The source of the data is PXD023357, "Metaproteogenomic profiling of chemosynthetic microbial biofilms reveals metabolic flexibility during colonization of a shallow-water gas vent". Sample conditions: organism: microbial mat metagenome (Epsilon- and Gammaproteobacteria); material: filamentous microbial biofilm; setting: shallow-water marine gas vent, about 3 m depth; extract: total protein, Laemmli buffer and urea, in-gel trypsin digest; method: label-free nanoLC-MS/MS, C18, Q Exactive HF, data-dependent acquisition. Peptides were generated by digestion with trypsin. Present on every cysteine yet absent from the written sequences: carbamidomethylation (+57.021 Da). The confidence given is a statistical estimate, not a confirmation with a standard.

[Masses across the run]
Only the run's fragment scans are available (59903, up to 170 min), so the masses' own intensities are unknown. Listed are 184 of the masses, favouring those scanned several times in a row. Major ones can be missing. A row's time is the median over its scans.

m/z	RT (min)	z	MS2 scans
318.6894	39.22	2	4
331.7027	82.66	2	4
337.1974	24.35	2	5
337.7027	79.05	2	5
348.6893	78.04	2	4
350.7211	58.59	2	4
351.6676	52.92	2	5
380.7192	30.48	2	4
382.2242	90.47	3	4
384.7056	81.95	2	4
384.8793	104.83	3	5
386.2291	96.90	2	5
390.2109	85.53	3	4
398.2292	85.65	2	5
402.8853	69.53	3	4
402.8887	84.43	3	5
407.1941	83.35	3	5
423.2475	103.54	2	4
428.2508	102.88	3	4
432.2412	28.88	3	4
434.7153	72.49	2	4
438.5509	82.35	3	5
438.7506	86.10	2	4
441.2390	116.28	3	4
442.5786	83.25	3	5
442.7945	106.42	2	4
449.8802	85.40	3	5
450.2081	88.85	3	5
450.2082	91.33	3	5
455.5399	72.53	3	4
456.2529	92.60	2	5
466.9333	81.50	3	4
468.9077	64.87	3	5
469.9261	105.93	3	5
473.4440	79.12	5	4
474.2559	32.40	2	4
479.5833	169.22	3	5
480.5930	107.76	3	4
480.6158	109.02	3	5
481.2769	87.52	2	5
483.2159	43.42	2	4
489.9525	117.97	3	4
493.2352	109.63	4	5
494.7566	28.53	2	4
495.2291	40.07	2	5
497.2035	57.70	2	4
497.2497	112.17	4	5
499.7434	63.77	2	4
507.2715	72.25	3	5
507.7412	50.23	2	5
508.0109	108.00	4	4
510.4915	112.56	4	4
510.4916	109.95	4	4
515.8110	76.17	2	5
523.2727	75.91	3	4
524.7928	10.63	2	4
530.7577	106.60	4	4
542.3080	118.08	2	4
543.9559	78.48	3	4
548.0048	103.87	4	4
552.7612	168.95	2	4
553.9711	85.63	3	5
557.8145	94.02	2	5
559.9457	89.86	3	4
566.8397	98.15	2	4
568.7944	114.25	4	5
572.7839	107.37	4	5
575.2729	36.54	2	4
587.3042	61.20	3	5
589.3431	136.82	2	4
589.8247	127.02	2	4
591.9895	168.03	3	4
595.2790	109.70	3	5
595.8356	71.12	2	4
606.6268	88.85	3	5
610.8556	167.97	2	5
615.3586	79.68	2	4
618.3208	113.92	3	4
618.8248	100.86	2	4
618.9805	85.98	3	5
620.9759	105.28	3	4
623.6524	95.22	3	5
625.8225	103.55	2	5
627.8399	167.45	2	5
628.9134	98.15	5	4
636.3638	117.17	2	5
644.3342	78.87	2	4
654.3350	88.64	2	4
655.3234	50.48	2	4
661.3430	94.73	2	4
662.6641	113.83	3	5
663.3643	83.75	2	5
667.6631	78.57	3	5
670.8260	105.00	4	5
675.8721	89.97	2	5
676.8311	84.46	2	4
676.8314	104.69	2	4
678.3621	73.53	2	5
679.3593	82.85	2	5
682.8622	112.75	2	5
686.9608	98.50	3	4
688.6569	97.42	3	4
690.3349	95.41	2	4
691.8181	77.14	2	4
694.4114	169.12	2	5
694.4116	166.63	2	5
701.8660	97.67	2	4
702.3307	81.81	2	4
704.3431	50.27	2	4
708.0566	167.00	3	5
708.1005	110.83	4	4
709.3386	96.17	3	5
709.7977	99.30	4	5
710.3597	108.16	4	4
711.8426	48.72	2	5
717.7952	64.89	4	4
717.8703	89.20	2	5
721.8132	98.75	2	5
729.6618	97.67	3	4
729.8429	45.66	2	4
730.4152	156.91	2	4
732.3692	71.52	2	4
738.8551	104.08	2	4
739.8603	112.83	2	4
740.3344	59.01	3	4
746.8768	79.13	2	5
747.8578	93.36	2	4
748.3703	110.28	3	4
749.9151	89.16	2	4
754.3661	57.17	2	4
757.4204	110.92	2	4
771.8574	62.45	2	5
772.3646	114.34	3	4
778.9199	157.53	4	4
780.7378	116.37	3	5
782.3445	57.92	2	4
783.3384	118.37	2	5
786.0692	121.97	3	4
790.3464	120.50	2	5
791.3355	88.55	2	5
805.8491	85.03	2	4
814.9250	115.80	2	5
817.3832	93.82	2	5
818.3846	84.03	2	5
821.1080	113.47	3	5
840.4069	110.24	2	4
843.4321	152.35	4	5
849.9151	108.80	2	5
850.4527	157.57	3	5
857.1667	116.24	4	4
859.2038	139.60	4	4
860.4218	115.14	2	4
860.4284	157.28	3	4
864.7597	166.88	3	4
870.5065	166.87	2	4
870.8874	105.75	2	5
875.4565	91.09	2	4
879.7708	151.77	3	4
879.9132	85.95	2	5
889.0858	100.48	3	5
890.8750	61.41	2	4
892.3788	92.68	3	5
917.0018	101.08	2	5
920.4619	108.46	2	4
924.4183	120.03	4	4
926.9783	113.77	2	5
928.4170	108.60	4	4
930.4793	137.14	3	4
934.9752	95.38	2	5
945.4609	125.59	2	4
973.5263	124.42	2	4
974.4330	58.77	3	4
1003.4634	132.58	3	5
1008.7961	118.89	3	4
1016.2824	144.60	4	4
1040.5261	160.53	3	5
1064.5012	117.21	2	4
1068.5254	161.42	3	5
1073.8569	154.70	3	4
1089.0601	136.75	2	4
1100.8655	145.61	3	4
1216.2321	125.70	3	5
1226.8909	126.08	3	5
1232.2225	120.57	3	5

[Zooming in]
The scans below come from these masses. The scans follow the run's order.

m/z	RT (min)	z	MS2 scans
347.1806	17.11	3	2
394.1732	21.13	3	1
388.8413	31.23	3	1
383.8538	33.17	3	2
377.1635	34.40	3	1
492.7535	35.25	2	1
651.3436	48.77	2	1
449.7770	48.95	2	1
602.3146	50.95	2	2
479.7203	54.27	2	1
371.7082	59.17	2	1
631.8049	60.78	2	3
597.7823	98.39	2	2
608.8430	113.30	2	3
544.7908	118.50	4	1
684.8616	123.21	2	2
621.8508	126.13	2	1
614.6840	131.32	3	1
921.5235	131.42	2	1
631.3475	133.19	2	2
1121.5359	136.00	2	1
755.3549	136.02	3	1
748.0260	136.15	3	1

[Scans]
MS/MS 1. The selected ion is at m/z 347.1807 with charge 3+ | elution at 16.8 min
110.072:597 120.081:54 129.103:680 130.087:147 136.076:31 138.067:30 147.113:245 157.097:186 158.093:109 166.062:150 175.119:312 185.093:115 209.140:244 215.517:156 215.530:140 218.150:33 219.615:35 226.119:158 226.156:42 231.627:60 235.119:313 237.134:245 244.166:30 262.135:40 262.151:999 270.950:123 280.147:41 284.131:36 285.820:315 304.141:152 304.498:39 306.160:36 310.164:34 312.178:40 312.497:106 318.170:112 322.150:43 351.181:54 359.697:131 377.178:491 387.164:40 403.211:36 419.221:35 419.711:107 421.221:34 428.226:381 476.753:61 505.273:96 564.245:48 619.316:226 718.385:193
Peak labels:
175.12	y_1 +R
262.15	y_2 +S
377.18	y_3 +D
505.27	y_4 +K
619.32	y_5 +N
310.16	y_5(2+)
718.39	y_6 +V
359.70	y_6(2+)
428.23	y_7(2+) +H
285.82	y_7(3+)
476.75	y_8(2+) +P
318.17	y_8(3+)
185.09	b_2 +SP
322.15	b_3 +H
421.22	b_4 +V
158.09	y_1-NH3
351.18	y_6-NH3(2+)
419.22	y_7-H2O(2+)
419.71	y_7-NH3(2+)
304.14	b_3-H2O
403.21	b_4-H2O
157.10	a_2
209.14	internal HV-CO
235.12	internal PH
237.13	internal HV
110.07	H immonium
Peptide: SPHVNKDSR, 99%

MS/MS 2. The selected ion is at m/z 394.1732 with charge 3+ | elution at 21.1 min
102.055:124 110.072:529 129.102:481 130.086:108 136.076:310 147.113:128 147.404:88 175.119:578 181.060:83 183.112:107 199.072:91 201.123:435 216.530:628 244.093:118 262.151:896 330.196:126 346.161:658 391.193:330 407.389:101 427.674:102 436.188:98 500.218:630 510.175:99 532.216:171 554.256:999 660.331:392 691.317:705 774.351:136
Peak labels:
175.12	y_1 +R
262.15	y_2 +S
391.19	y_3 +E
554.26	y_4 +Y
691.32	y_5 +H
346.16	y_5(2+)
774.35	y_6-CH4SO
532.22	y_8-H2O(2+)
201.12	a_2
244.09	internal EN
102.06	E immonium
110.07	H immonium
136.08	Y immonium
Peptide: VENM(ox)HYESR, 99%

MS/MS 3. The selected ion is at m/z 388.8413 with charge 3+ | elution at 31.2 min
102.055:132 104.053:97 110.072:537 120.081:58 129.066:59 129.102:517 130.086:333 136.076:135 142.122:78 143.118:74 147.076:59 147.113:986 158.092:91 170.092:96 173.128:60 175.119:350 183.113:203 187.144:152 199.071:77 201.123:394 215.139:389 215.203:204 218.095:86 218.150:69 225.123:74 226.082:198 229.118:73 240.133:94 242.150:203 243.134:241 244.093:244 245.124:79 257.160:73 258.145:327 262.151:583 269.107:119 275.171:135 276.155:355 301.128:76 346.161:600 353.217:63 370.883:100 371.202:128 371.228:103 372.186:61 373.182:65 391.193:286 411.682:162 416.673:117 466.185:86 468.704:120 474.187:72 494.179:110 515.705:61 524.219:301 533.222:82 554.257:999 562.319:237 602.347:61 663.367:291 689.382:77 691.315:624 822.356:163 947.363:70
Against scan 2, this peptide measures about 16.00 Da lighter. Shared peaks include scan 2's y_1, y_2, y_3, y_4, y_5 and y_5(2+).
Peak labels:
175.12	y_1 +R
262.15	y_2 +S
391.19	y_3 +E
554.26	y_4 +Y
691.32	y_5 +H
346.16	y_5(2+)
822.36	y_6 +M
411.68	y_6(2+)
468.70	y_7(2+) +N
533.22	y_8(2+) +E
229.12	b_2 +VE
158.09	y_1-NH3
245.12	y_2-NH3
373.18	y_3-H2O
524.22	y_8-H2O(2+)
201.12	a_2
226.08	internal EN-H2O
244.09	internal EN
269.11	internal MH
301.13	internal HY
102.06	E immonium
104.05	M immonium
110.07	H immonium
136.08	Y immonium
Peptide: VENMHYESR, 99%

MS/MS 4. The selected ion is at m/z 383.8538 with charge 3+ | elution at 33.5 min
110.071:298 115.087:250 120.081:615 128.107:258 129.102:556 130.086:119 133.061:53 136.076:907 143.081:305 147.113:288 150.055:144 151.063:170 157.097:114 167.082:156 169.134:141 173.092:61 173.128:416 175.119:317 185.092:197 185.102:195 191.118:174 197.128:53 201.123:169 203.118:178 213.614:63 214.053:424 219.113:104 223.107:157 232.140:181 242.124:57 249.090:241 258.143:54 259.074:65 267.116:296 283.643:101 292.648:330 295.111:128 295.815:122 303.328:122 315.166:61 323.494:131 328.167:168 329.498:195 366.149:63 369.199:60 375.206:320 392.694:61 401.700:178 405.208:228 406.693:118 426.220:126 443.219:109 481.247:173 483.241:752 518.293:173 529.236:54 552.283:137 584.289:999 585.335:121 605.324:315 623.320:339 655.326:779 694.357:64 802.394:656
Peak labels:
175.12	y_1 +R
232.14	y_2 +G
369.20	y_3 +H
185.10	y_3(2+)
426.22	y_4 +G
213.61	y_4(2+)
483.24	y_5 +G
242.12	y_5(2+)
584.29	y_6 +T
292.65	y_6(2+)
655.33	y_7 +A
328.17	y_7(2+)
802.39	y_8 +F
401.70	y_8(2+)
201.12	b_2 +VT
283.64	y_6-H2O(2+)
392.69	y_8-H2O(2+)
173.13	a_2
173.09	internal AT
191.12	internal FA-CO
219.11	internal FA
249.09	internal TM(ox)
267.12	internal M(ox)F-CO
295.11	internal M(ox)F
366.15	internal M(ox)FA
110.07	H immonium
120.08	F immonium
Peptide: VTM(ox)FATGGHGR, 99%

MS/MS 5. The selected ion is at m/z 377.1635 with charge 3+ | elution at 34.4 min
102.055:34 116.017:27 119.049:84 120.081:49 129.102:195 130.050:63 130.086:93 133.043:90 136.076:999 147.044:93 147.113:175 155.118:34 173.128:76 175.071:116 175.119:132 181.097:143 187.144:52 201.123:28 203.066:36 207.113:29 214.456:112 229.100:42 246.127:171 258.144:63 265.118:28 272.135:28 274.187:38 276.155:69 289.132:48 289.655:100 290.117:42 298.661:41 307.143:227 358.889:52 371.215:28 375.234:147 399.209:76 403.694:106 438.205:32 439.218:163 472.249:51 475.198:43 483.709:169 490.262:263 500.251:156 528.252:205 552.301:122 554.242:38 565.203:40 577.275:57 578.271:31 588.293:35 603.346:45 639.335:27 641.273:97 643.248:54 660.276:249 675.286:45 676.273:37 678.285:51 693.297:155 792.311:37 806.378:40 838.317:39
Peak labels:
147.11	y_1 +K
307.14	y_2 +C
578.27	y_4 +RD
693.30	y_5 +D
806.38	y_6 +L
403.69	y_6(2+)
483.71	y_7(2+) +C
129.10	y_1-H2O
130.09	y_1-NH3
289.13	y_2-H2O
290.12	y_2-NH3
675.29	y_5-H2O
676.27	y_5-NH3
475.20	y_7-NH3(2+)
133.04	C(cam) immonium
136.08	Y immonium
Peptide: YCLDRDCK, 90%; else YCIDRDCK, 10%
Mass alone cannot separate the I and L versions.

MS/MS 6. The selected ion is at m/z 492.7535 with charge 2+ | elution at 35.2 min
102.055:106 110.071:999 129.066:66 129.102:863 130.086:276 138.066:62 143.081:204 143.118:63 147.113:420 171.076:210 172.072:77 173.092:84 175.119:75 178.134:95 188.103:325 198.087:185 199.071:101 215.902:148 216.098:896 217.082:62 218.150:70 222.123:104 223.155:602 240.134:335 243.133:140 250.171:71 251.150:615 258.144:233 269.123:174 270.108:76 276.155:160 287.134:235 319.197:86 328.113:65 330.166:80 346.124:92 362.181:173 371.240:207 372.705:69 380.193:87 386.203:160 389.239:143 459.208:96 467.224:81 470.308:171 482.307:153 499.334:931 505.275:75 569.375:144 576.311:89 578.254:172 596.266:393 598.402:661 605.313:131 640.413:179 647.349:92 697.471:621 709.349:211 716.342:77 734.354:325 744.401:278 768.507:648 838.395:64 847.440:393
Peak labels:
147.11	y_1 +K
276.16	y_2 +E
389.24	y_3 +L
605.31	y_5 +SE
734.35	y_6 +E
847.44	y_7 +L
251.15	b_2 +HL
380.19	b_3 +E
467.22	b_4 +S
596.27	b_5 +E
709.35	b_6 +L
838.40	b_7 +E
129.10	y_1-H2O
130.09	y_1-NH3
258.14	y_2-H2O
716.34	y_6-H2O
362.18	b_3-H2O
578.25	b_5-H2O
223.16	a_2
328.11	internal ESE-H2O
330.17	internal LES
346.12	internal ESE
459.21	internal LESE
102.06	E immonium
110.07	H immonium
Peptide: HLESELEK, 99%

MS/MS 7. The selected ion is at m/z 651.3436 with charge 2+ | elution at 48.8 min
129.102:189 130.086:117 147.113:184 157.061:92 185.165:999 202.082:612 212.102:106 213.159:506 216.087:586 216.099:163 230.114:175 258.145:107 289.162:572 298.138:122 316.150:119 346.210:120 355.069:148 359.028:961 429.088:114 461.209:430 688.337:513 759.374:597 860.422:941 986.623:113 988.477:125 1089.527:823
Peak labels:
289.16	y_2 +NR
461.21	y_4 +GD
688.34	y_6 +NI
759.37	y_7 +A
860.42	y_8 +T
988.48	y_9 +Q
1089.53	y_10 +T
213.16	b_2 +LV
185.17	a_2
212.10	internal TQ-H2O
230.11	internal TQ
Peptide: LVTQTANIGDNR, 50%; else IVTQTANIGDNR, 50%
Mass alone cannot separate the I and L versions.

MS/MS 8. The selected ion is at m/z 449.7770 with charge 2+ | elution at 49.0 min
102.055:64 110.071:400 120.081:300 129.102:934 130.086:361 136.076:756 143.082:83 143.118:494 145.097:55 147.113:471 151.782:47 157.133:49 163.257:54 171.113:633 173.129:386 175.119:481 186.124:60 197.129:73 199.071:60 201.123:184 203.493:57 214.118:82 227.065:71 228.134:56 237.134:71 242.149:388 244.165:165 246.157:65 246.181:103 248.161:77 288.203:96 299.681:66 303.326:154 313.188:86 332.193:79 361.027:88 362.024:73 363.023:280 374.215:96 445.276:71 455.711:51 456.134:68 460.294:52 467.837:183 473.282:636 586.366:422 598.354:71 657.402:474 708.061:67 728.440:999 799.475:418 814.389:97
Peak labels:
175.12	y_1 +R
246.16	y_2 +A
374.22	y_3 +Q
473.28	y_4 +V
586.37	y_5 +I
657.40	y_6 +A
728.44	y_7 +A
799.48	y_8 +A
171.11	b_2 +VA
242.15	b_3 +A
313.19	b_4 +A
143.12	a_2
143.08	internal AA
214.12	internal AAA
228.13	internal VQ
Peptide: VAAAIVQAR, 99%

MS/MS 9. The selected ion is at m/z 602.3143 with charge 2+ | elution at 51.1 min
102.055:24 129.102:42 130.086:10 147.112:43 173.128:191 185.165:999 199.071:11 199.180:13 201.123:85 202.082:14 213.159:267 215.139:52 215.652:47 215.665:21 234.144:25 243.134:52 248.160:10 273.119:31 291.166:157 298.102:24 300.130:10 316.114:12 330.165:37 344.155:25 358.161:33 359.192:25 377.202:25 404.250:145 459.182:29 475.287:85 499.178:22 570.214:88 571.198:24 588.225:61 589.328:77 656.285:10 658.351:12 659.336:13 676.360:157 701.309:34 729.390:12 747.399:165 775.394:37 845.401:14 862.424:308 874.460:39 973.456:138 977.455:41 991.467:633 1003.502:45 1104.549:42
Peak labels:
147.11	y_1 +K
234.14	y_2 +S
291.17	y_3 +G
589.33	y_7
676.36	y_8 +S
862.42	y_10 +AD
991.47	y_11 +E
213.16	b_2 +IV
129.10	y_1-H2O
130.09	y_1-NH3
658.35	y_8-H2O
659.34	y_8-NH3
845.40	y_10-NH3
973.46	y_11-H2O
185.17	a_2
202.08	internal GGS
298.10	internal EAD-H2O
316.11	internal EAD
102.06	E immonium
Peptide: IVEADSGAIGGSK, 75%; else IVEDASGAIGGSK, 20%
The order of two neighbouring residues is in doubt.

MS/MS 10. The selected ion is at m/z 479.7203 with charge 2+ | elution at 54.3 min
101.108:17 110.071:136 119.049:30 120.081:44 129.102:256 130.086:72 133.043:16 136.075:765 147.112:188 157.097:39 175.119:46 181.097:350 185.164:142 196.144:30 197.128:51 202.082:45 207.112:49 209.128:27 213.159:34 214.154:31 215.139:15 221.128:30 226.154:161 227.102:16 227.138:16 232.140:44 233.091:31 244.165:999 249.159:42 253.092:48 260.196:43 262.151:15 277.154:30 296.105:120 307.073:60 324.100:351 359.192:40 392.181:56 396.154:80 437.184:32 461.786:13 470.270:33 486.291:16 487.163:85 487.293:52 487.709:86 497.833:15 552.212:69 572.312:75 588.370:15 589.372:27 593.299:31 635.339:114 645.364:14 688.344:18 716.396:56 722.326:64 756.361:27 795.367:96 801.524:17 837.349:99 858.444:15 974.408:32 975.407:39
Peak labels:
147.11	y_1 +K
244.17	y_2 +P
359.19	y_3 +D
635.34	y_5 +YI
795.37	y_6 +C
324.10	b_2 +YC
487.16	b_3 +Y
129.10	y_1-H2O
130.09	y_1-NH3
226.15	y_2-H2O
227.14	y_2-NH3
296.11	a_2
249.16	internal YI-CO
277.15	internal YI
392.18	internal YID
437.18	internal CYI
552.21	internal CYID
101.11	K immonium
133.04	C(cam) immonium
136.08	Y immonium
Peptide: YCYIDPK, 99%

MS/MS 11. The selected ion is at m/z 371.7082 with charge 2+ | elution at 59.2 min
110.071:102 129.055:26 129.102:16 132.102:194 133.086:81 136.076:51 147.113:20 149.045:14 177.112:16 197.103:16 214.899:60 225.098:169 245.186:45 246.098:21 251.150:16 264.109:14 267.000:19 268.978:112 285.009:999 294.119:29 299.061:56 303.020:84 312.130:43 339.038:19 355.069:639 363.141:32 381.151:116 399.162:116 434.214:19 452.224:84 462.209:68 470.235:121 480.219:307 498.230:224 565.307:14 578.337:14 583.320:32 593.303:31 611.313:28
Peak labels:
132.10	y_1 +L
245.19	y_2 +I
225.10	b_2 +HS
312.13	b_3 +S
399.16	b_4 +S
498.23	b_5 +V
611.31	b_6 +I
294.12	b_3-H2O
381.15	b_4-H2O
480.22	b_5-H2O
593.30	b_6-H2O
197.10	a_2
470.24	a_5
583.32	a_6
110.07	H immonium
Peptide: HSSSVIL, 98%

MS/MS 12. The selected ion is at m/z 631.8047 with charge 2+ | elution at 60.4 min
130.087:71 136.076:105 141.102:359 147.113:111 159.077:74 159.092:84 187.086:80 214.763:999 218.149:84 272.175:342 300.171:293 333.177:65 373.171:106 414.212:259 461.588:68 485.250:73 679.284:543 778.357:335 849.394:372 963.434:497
Peak labels:
147.11	y_1 +K
218.15	y_2 +A
333.18	y_3 +D
679.28	y_7
778.36	y_8 +V
849.39	y_9 +A
963.43	y_10 +N
300.17	b_2 +LW
414.21	b_3 +N
485.25	b_4 +A
130.09	y_1-NH3
272.18	a_2
159.09	W immonium
Peptide: LWNAVGSSDDAK, 99%

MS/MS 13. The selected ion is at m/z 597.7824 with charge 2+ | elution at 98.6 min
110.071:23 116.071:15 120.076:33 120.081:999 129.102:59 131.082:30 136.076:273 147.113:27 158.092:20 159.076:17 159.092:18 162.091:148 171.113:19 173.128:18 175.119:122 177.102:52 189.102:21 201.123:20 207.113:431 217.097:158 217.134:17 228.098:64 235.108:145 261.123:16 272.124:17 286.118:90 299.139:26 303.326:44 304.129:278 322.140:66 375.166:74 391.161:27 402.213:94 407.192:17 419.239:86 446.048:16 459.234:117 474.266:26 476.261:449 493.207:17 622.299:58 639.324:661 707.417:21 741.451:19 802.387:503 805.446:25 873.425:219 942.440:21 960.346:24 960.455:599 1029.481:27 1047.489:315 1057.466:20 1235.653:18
Peak labels:
175.12	y_1 +R
419.24	y_3 +PF
476.26	y_4 +G
639.32	y_5 +Y
802.39	y_6 +Y
873.43	y_7 +A
960.46	y_8 +S
1047.49	y_9 +S
235.11	b_2 +FS
322.14	b_3 +S
158.09	y_1-NH3
402.21	y_3-NH3
459.23	y_4-NH3
622.30	y_5-NH3
942.44	y_8-H2O
1029.48	y_9-H2O
217.10	b_2-H2O
304.13	b_3-H2O
375.17	b_4-H2O
207.11	a_2
131.08	internal SA-CO
159.08	internal SA
120.08	F immonium
136.08	Y immonium
Peptide: FSSAYYGPFR, 99%

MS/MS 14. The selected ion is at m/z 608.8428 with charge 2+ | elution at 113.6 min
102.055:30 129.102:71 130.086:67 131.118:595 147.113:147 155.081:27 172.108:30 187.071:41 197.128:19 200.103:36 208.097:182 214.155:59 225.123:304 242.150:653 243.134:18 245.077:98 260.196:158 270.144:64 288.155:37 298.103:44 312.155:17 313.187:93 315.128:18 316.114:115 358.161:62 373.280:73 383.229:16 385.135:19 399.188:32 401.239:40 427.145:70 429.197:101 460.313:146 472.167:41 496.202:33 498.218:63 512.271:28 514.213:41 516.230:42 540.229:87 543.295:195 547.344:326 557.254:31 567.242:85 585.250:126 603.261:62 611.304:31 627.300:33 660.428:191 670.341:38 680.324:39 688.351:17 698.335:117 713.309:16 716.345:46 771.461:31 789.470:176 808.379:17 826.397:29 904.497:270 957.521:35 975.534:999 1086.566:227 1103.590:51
Peak labels:
147.11	y_1 +K
260.20	y_2 +I
373.28	y_3 +I
460.31	y_4 +S
547.34	y_5 +S
660.43	y_6 +I
789.47	y_7 +E
904.50	y_8 +D
975.53	y_9 +A
1103.59	y_10 +Q
242.15	b_2 +LQ
313.19	b_3 +A
557.25	b_5 +DE
670.34	b_6 +I
129.10	y_1-H2O
130.09	y_1-NH3
771.46	y_7-H2O
957.52	y_9-H2O
1086.57	y_10-NH3
543.30	y_10-H2O(2+)
225.12	b_2-NH3
540.23	b_5-NH3
826.40	b_8-H2O
214.16	a_2
172.11	internal QA-CO
187.07	internal AD
200.10	internal QA
243.13	internal EI
245.08	internal DE
270.14	internal ISS-H2O
288.16	internal ISS
298.10	internal ADE-H2O
315.13	internal QAD
316.11	internal ADE
358.16	internal DEI
401.24	internal ISSI
429.20	internal ADEI
102.06	E immonium
Peptide: LQADEISSIIK, 55%; else IQADEISSIIK, 45%
Mass alone cannot separate the I and L versions.

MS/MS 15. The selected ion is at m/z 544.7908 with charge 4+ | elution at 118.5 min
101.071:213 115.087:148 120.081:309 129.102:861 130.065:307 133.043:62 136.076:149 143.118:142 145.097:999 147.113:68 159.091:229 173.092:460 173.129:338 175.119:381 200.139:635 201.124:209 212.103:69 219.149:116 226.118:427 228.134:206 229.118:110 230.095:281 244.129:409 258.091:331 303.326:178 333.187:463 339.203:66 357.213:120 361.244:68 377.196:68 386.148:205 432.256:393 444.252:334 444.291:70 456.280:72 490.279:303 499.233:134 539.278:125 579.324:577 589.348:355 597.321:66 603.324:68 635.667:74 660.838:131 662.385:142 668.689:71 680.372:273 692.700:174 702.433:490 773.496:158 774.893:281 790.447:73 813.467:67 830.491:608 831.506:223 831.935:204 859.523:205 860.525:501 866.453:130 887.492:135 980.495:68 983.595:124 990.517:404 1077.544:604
Peak labels:
175.12	y_1 +R
333.19	y_3 +AS
432.26	y_4 +V
579.32	y_5 +F
680.37	y_6 +T
866.45	y_7 +W
980.50	y_8 +N
1077.54	y_9 +P
539.28	y_9(2+)
603.32	y_10(2+) +K
660.84	y_11(2+) +D
774.89	y_13(2+) +DI
597.32	y_15(3+) +KI
635.67	y_16(3+) +D
668.69	y_17(3+) +V
173.09	b_2 +TA
145.10	a_2
357.21	internal DKI
456.28	internal VDKI
499.23	internal PNWT
120.08	F immonium
159.09	W immonium
Peptide: TAVDKIDIDKPNWTFVASR, 99%

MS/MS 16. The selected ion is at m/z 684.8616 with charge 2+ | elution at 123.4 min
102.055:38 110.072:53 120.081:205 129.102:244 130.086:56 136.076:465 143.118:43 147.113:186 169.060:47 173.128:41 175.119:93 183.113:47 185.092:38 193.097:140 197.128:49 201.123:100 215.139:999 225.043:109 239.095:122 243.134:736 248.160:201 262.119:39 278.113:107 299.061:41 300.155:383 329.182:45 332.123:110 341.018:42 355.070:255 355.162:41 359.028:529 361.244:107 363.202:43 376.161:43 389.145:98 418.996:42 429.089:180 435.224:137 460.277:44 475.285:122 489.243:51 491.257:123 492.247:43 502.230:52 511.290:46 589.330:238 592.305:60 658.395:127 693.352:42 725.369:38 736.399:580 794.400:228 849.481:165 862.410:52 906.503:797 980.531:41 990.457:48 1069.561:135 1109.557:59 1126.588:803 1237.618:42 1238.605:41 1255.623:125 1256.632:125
Peak labels:
147.11	y_1 +K
248.16	y_2 +T
361.24	y_3 +I
475.29	y_4 +N
589.33	y_5 +N
736.40	y_6 +F
849.48	y_7 +L
906.50	y_8 +G
1069.56	y_9 +Y
1126.59	y_10 +G
1255.62	y_11 +E
243.13	b_2 +IE
300.16	b_3 +G
129.10	y_1-H2O
130.09	y_1-NH3
1109.56	y_10-NH3
1237.62	y_11-H2O
1238.61	y_11-NH3
502.23	b_5-H2O
215.14	a_2
262.12	internal FN
278.11	internal GYG
329.18	internal NIT
376.16	internal FNN
489.24	internal LFNN
102.06	E immonium
120.08	F immonium
136.08	Y immonium
1256.63	y_11 isotope
Peptide: IEGYGLFNNITK, 99%

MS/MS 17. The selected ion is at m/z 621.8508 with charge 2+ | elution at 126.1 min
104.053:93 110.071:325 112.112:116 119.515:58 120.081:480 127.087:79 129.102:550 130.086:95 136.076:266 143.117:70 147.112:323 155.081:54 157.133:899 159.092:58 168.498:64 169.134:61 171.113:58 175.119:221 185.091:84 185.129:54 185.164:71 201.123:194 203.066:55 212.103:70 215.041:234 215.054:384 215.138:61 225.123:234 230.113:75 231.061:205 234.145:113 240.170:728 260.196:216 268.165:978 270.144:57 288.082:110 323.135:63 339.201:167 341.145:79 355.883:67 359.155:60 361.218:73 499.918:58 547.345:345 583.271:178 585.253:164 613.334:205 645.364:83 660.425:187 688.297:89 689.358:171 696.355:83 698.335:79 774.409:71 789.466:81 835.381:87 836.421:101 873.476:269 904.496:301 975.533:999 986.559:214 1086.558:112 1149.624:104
Peak labels:
147.11	y_1 +K
260.20	y_2 +I
547.35	y_5 +SSI
660.43	y_6 +I
789.47	y_7 +E
904.50	y_8 +D
975.53	y_9 +A
268.17	b_2 +(+26)-LQ
339.20	b_3 +A
583.27	b_5 +DE
696.36	b_6 +I
129.10	y_1-H2O
130.09	y_1-NH3
1086.56	y_10-NH3
112.11	a_1
240.17	a_2
613.33	precursor-NH3(2+)
201.12	internal IS
Peptide: (+26)-LQADEISSIIK, 75%; else (+26)-IQADEISSIIK, 10%
Mass alone cannot separate the I and L versions.

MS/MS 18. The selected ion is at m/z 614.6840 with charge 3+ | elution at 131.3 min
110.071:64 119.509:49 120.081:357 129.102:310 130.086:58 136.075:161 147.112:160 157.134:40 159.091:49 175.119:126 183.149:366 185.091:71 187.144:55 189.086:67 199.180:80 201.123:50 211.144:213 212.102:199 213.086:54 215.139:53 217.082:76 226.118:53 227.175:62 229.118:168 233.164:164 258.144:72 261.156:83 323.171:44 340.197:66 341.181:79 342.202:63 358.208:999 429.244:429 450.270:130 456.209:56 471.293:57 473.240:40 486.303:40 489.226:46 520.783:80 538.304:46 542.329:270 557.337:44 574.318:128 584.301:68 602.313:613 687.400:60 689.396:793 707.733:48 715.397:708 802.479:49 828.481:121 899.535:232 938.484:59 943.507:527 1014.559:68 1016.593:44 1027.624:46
Peak labels:
147.11	y_1 +K
261.16	y_2 +N
358.21	y_3 +P
429.24	y_4 +A
542.33	y_5 +I
689.40	y_6 +F
802.48	y_7 +I
899.54	y_8 +P
450.27	y_8(2+)
1014.56	y_9 +D
489.23	b_5
602.31	b_6 +I
715.40	b_7 +I
828.48	b_8 +I
943.51	b_9 +D
520.78	b_10(2+) +P
129.10	y_1-H2O
130.09	y_1-NH3
340.20	y_3-H2O
341.18	y_3-NH3
584.30	b_6-H2O
574.32	a_6
687.40	a_7
183.15	internal PI-CO
185.09	internal DP-CO
189.09	internal SE-CO
199.18	internal II-CO
201.12	internal ID-CO
211.14	internal PI
212.10	internal PN
213.09	internal DP
217.08	internal SE
227.18	internal II
229.12	internal ID
258.14	internal SGI
342.20	internal IID
471.29	internal PIFI
473.24	internal DPIF
120.08	F immonium
Peptide: KSESGIIIDPIFIAPNK, 99%

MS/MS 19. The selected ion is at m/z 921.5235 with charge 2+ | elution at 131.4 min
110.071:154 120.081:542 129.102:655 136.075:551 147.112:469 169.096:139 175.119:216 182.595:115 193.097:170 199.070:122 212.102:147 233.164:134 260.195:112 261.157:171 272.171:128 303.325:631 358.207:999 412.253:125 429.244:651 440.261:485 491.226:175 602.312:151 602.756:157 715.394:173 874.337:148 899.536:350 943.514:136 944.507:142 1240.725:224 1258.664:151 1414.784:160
Same neutral mass as scan 18, at another charge and at about the same time. Recurring here: scan 18's b_6, b_7, b_9, y_1, y_2, y_3, y_4 and y_8.
Peak labels:
147.11	y_1 +K
261.16	y_2 +N
358.21	y_3 +P
429.24	y_4 +A
899.54	y_8
1240.73	y_11 +IID
602.31	b_6
715.39	b_7 +I
943.51	b_9 +ID
129.10	y_1-H2O
169.10	internal AP
212.10	internal PN
120.08	F immonium
Peptide: KSESGIIIDPIFIAPNK, 90%

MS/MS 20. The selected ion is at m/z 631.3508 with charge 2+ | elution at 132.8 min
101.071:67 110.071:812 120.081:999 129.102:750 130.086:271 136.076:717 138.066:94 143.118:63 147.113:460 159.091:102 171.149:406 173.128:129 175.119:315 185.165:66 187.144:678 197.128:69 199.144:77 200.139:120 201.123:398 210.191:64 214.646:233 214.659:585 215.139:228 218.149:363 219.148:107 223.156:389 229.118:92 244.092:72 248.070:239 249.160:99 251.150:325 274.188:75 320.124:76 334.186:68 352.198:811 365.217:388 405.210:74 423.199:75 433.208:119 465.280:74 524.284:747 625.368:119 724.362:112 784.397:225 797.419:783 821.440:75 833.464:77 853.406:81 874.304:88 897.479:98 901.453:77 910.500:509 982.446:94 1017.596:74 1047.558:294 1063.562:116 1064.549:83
Peak labels: no ion series assigned
Peptide: unassigned

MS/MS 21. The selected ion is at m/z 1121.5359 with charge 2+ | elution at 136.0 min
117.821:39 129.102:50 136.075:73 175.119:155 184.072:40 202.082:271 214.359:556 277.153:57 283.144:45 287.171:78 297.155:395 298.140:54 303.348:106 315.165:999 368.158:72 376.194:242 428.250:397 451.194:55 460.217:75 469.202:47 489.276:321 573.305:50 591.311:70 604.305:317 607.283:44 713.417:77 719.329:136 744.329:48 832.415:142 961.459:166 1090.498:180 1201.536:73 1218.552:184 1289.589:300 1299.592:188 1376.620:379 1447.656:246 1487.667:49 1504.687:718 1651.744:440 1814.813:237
Peak labels:
175.12	y_1 +R
376.19	y_3 +SN
489.28	y_4 +I
604.31	y_5 +D
719.33	y_6 +D
832.42	y_7 +L
961.46	y_8 +E
1090.50	y_9 +E
1218.55	y_10 +Q
1289.59	y_11 +A
1376.62	y_12 +S
1447.66	y_13 +A
1504.69	y_14 +G
1651.74	y_15 +F
1814.81	y_16 +Y
202.08	b_2 +NS
315.17	b_3 +I
428.25	b_4 +I
591.31	b_5 +Y
1201.54	y_10-NH3
1487.67	y_14-NH3
744.33	y_14-NH3(2+)
184.07	b_2-H2O
297.16	b_3-H2O
298.14	b_3-NH3
573.31	b_5-H2O
287.17	a_3
277.15	internal IY
368.16	internal YFG
136.08	Y immonium
Peptide: NSIIYFGASAQEELDDISNR, 99%

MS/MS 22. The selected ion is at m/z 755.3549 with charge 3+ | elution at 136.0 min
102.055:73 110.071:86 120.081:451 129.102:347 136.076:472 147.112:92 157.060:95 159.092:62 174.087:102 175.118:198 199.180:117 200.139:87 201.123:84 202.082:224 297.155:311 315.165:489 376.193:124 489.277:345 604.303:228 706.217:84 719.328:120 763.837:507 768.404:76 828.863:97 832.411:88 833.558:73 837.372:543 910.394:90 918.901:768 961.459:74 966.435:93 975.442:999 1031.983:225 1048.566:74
Against scan 21, the neutral mass is about 21.99 Da heavier. Shared peaks include scan 21's b_3, y_1, y_3, y_4, y_5, y_6, y_7 and y_8.
Peak labels:
175.12	y_1 +R
376.19	y_3 +SN
489.28	y_4 +I
604.30	y_5 +D
719.33	y_6 +D
832.41	y_7 +L
961.46	y_8 +E
763.84	y_14(2+)
837.37	y_15(2+) +F
918.90	y_16(2+) +Y
975.44	y_17(2+) +I
1031.98	y_18(2+) +I
202.08	b_2 +NS
315.17	b_3 +I
828.86	y_15-NH3(2+)
910.39	y_16-NH3(2+)
966.44	y_17-H2O(2+)
297.16	b_3-H2O
174.09	a_2
201.12	internal SI
102.06	E immonium
120.08	F immonium
136.08	Y immonium
Peptide: NSIIYFGASAQEELDDISNR, carrying a sodium ion in place of a proton (+21.982 Da) at an undetermined site, 90%

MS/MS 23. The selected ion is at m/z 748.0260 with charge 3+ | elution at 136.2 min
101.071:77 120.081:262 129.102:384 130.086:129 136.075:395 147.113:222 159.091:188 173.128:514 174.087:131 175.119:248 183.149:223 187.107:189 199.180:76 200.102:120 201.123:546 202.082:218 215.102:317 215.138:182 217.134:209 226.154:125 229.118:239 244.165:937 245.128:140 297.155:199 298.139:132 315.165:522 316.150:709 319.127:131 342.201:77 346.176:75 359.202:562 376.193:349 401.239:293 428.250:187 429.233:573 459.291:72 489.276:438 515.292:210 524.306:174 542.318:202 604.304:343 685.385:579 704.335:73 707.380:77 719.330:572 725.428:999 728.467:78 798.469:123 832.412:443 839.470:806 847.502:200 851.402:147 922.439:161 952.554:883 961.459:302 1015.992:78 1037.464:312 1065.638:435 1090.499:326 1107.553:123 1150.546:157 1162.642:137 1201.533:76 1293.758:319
Same neutral mass as scan 21, at another charge and at about the same time. Recurring here: scan 21's y_1, y_3, y_4, y_5, y_6, y_7, y_8 and y_9.
Peak labels:
175.12	y_1 +R
376.19	y_3 +SN
489.28	y_4 +I
604.30	y_5 +D
719.33	y_6 +D
832.41	y_7 +L
961.46	y_8 +E
1090.50	y_9 +E
202.08	b_2 +NS
315.17	b_3 +I
428.25	b_4 +I
1201.53	y_10-NH3
297.16	b_3-H2O
298.14	b_3-NH3
174.09	a_2
101.07	Q immonium
120.08	F immonium
136.08	Y immonium
Peptide: NSIIYFGASAQEELDDISNR, 99%
Probable co-eluting peptide: TVDIILNPLGVPSR/2 at m/z 747.44, with b_2 201.12, b_3 316.15, y_3 359.20, b_4 429.23, y_5 515.29, b_5 542.32, y_7 725.43, y_8 839.47, y_9 952.55, y_10 1065.64

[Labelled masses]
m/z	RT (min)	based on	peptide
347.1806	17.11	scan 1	SPHVNKDSR
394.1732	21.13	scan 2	VENM(ox)HYESR
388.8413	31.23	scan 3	VENMHYESR
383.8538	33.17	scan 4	VTM(ox)FATGGHGR
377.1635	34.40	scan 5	YCLDRDCK
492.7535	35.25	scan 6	HLESELEK
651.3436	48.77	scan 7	LVTQTANIGDNR (I or L uncertain)
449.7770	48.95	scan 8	VAAAIVQAR
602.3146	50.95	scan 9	IVEADSGAIGGSK (uncertain)
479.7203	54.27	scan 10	YCYIDPK
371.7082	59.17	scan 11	HSSSVIL
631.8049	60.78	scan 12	LWNAVGSSDDAK
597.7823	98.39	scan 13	FSSAYYGPFR
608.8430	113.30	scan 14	LQADEISSIIK (I or L uncertain)
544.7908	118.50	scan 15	TAVDKIDIDKPNWTFVASR
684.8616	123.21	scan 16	IEGYGLFNNITK
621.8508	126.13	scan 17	(+26)-LQADEISSIIK (I or L uncertain)
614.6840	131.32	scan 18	KSESGIIIDPIFIAPNK
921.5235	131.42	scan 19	KSESGIIIDPIFIAPNK
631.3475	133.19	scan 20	unknown
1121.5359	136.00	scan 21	NSIIYFGASAQEELDDISNR
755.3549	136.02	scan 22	NSIIYFGASAQEELDDISNR and a sodium ion in place of a proton (+21.982 Da), position not fixed by the fragments
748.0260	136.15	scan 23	NSIIYFGASAQEELDDISNR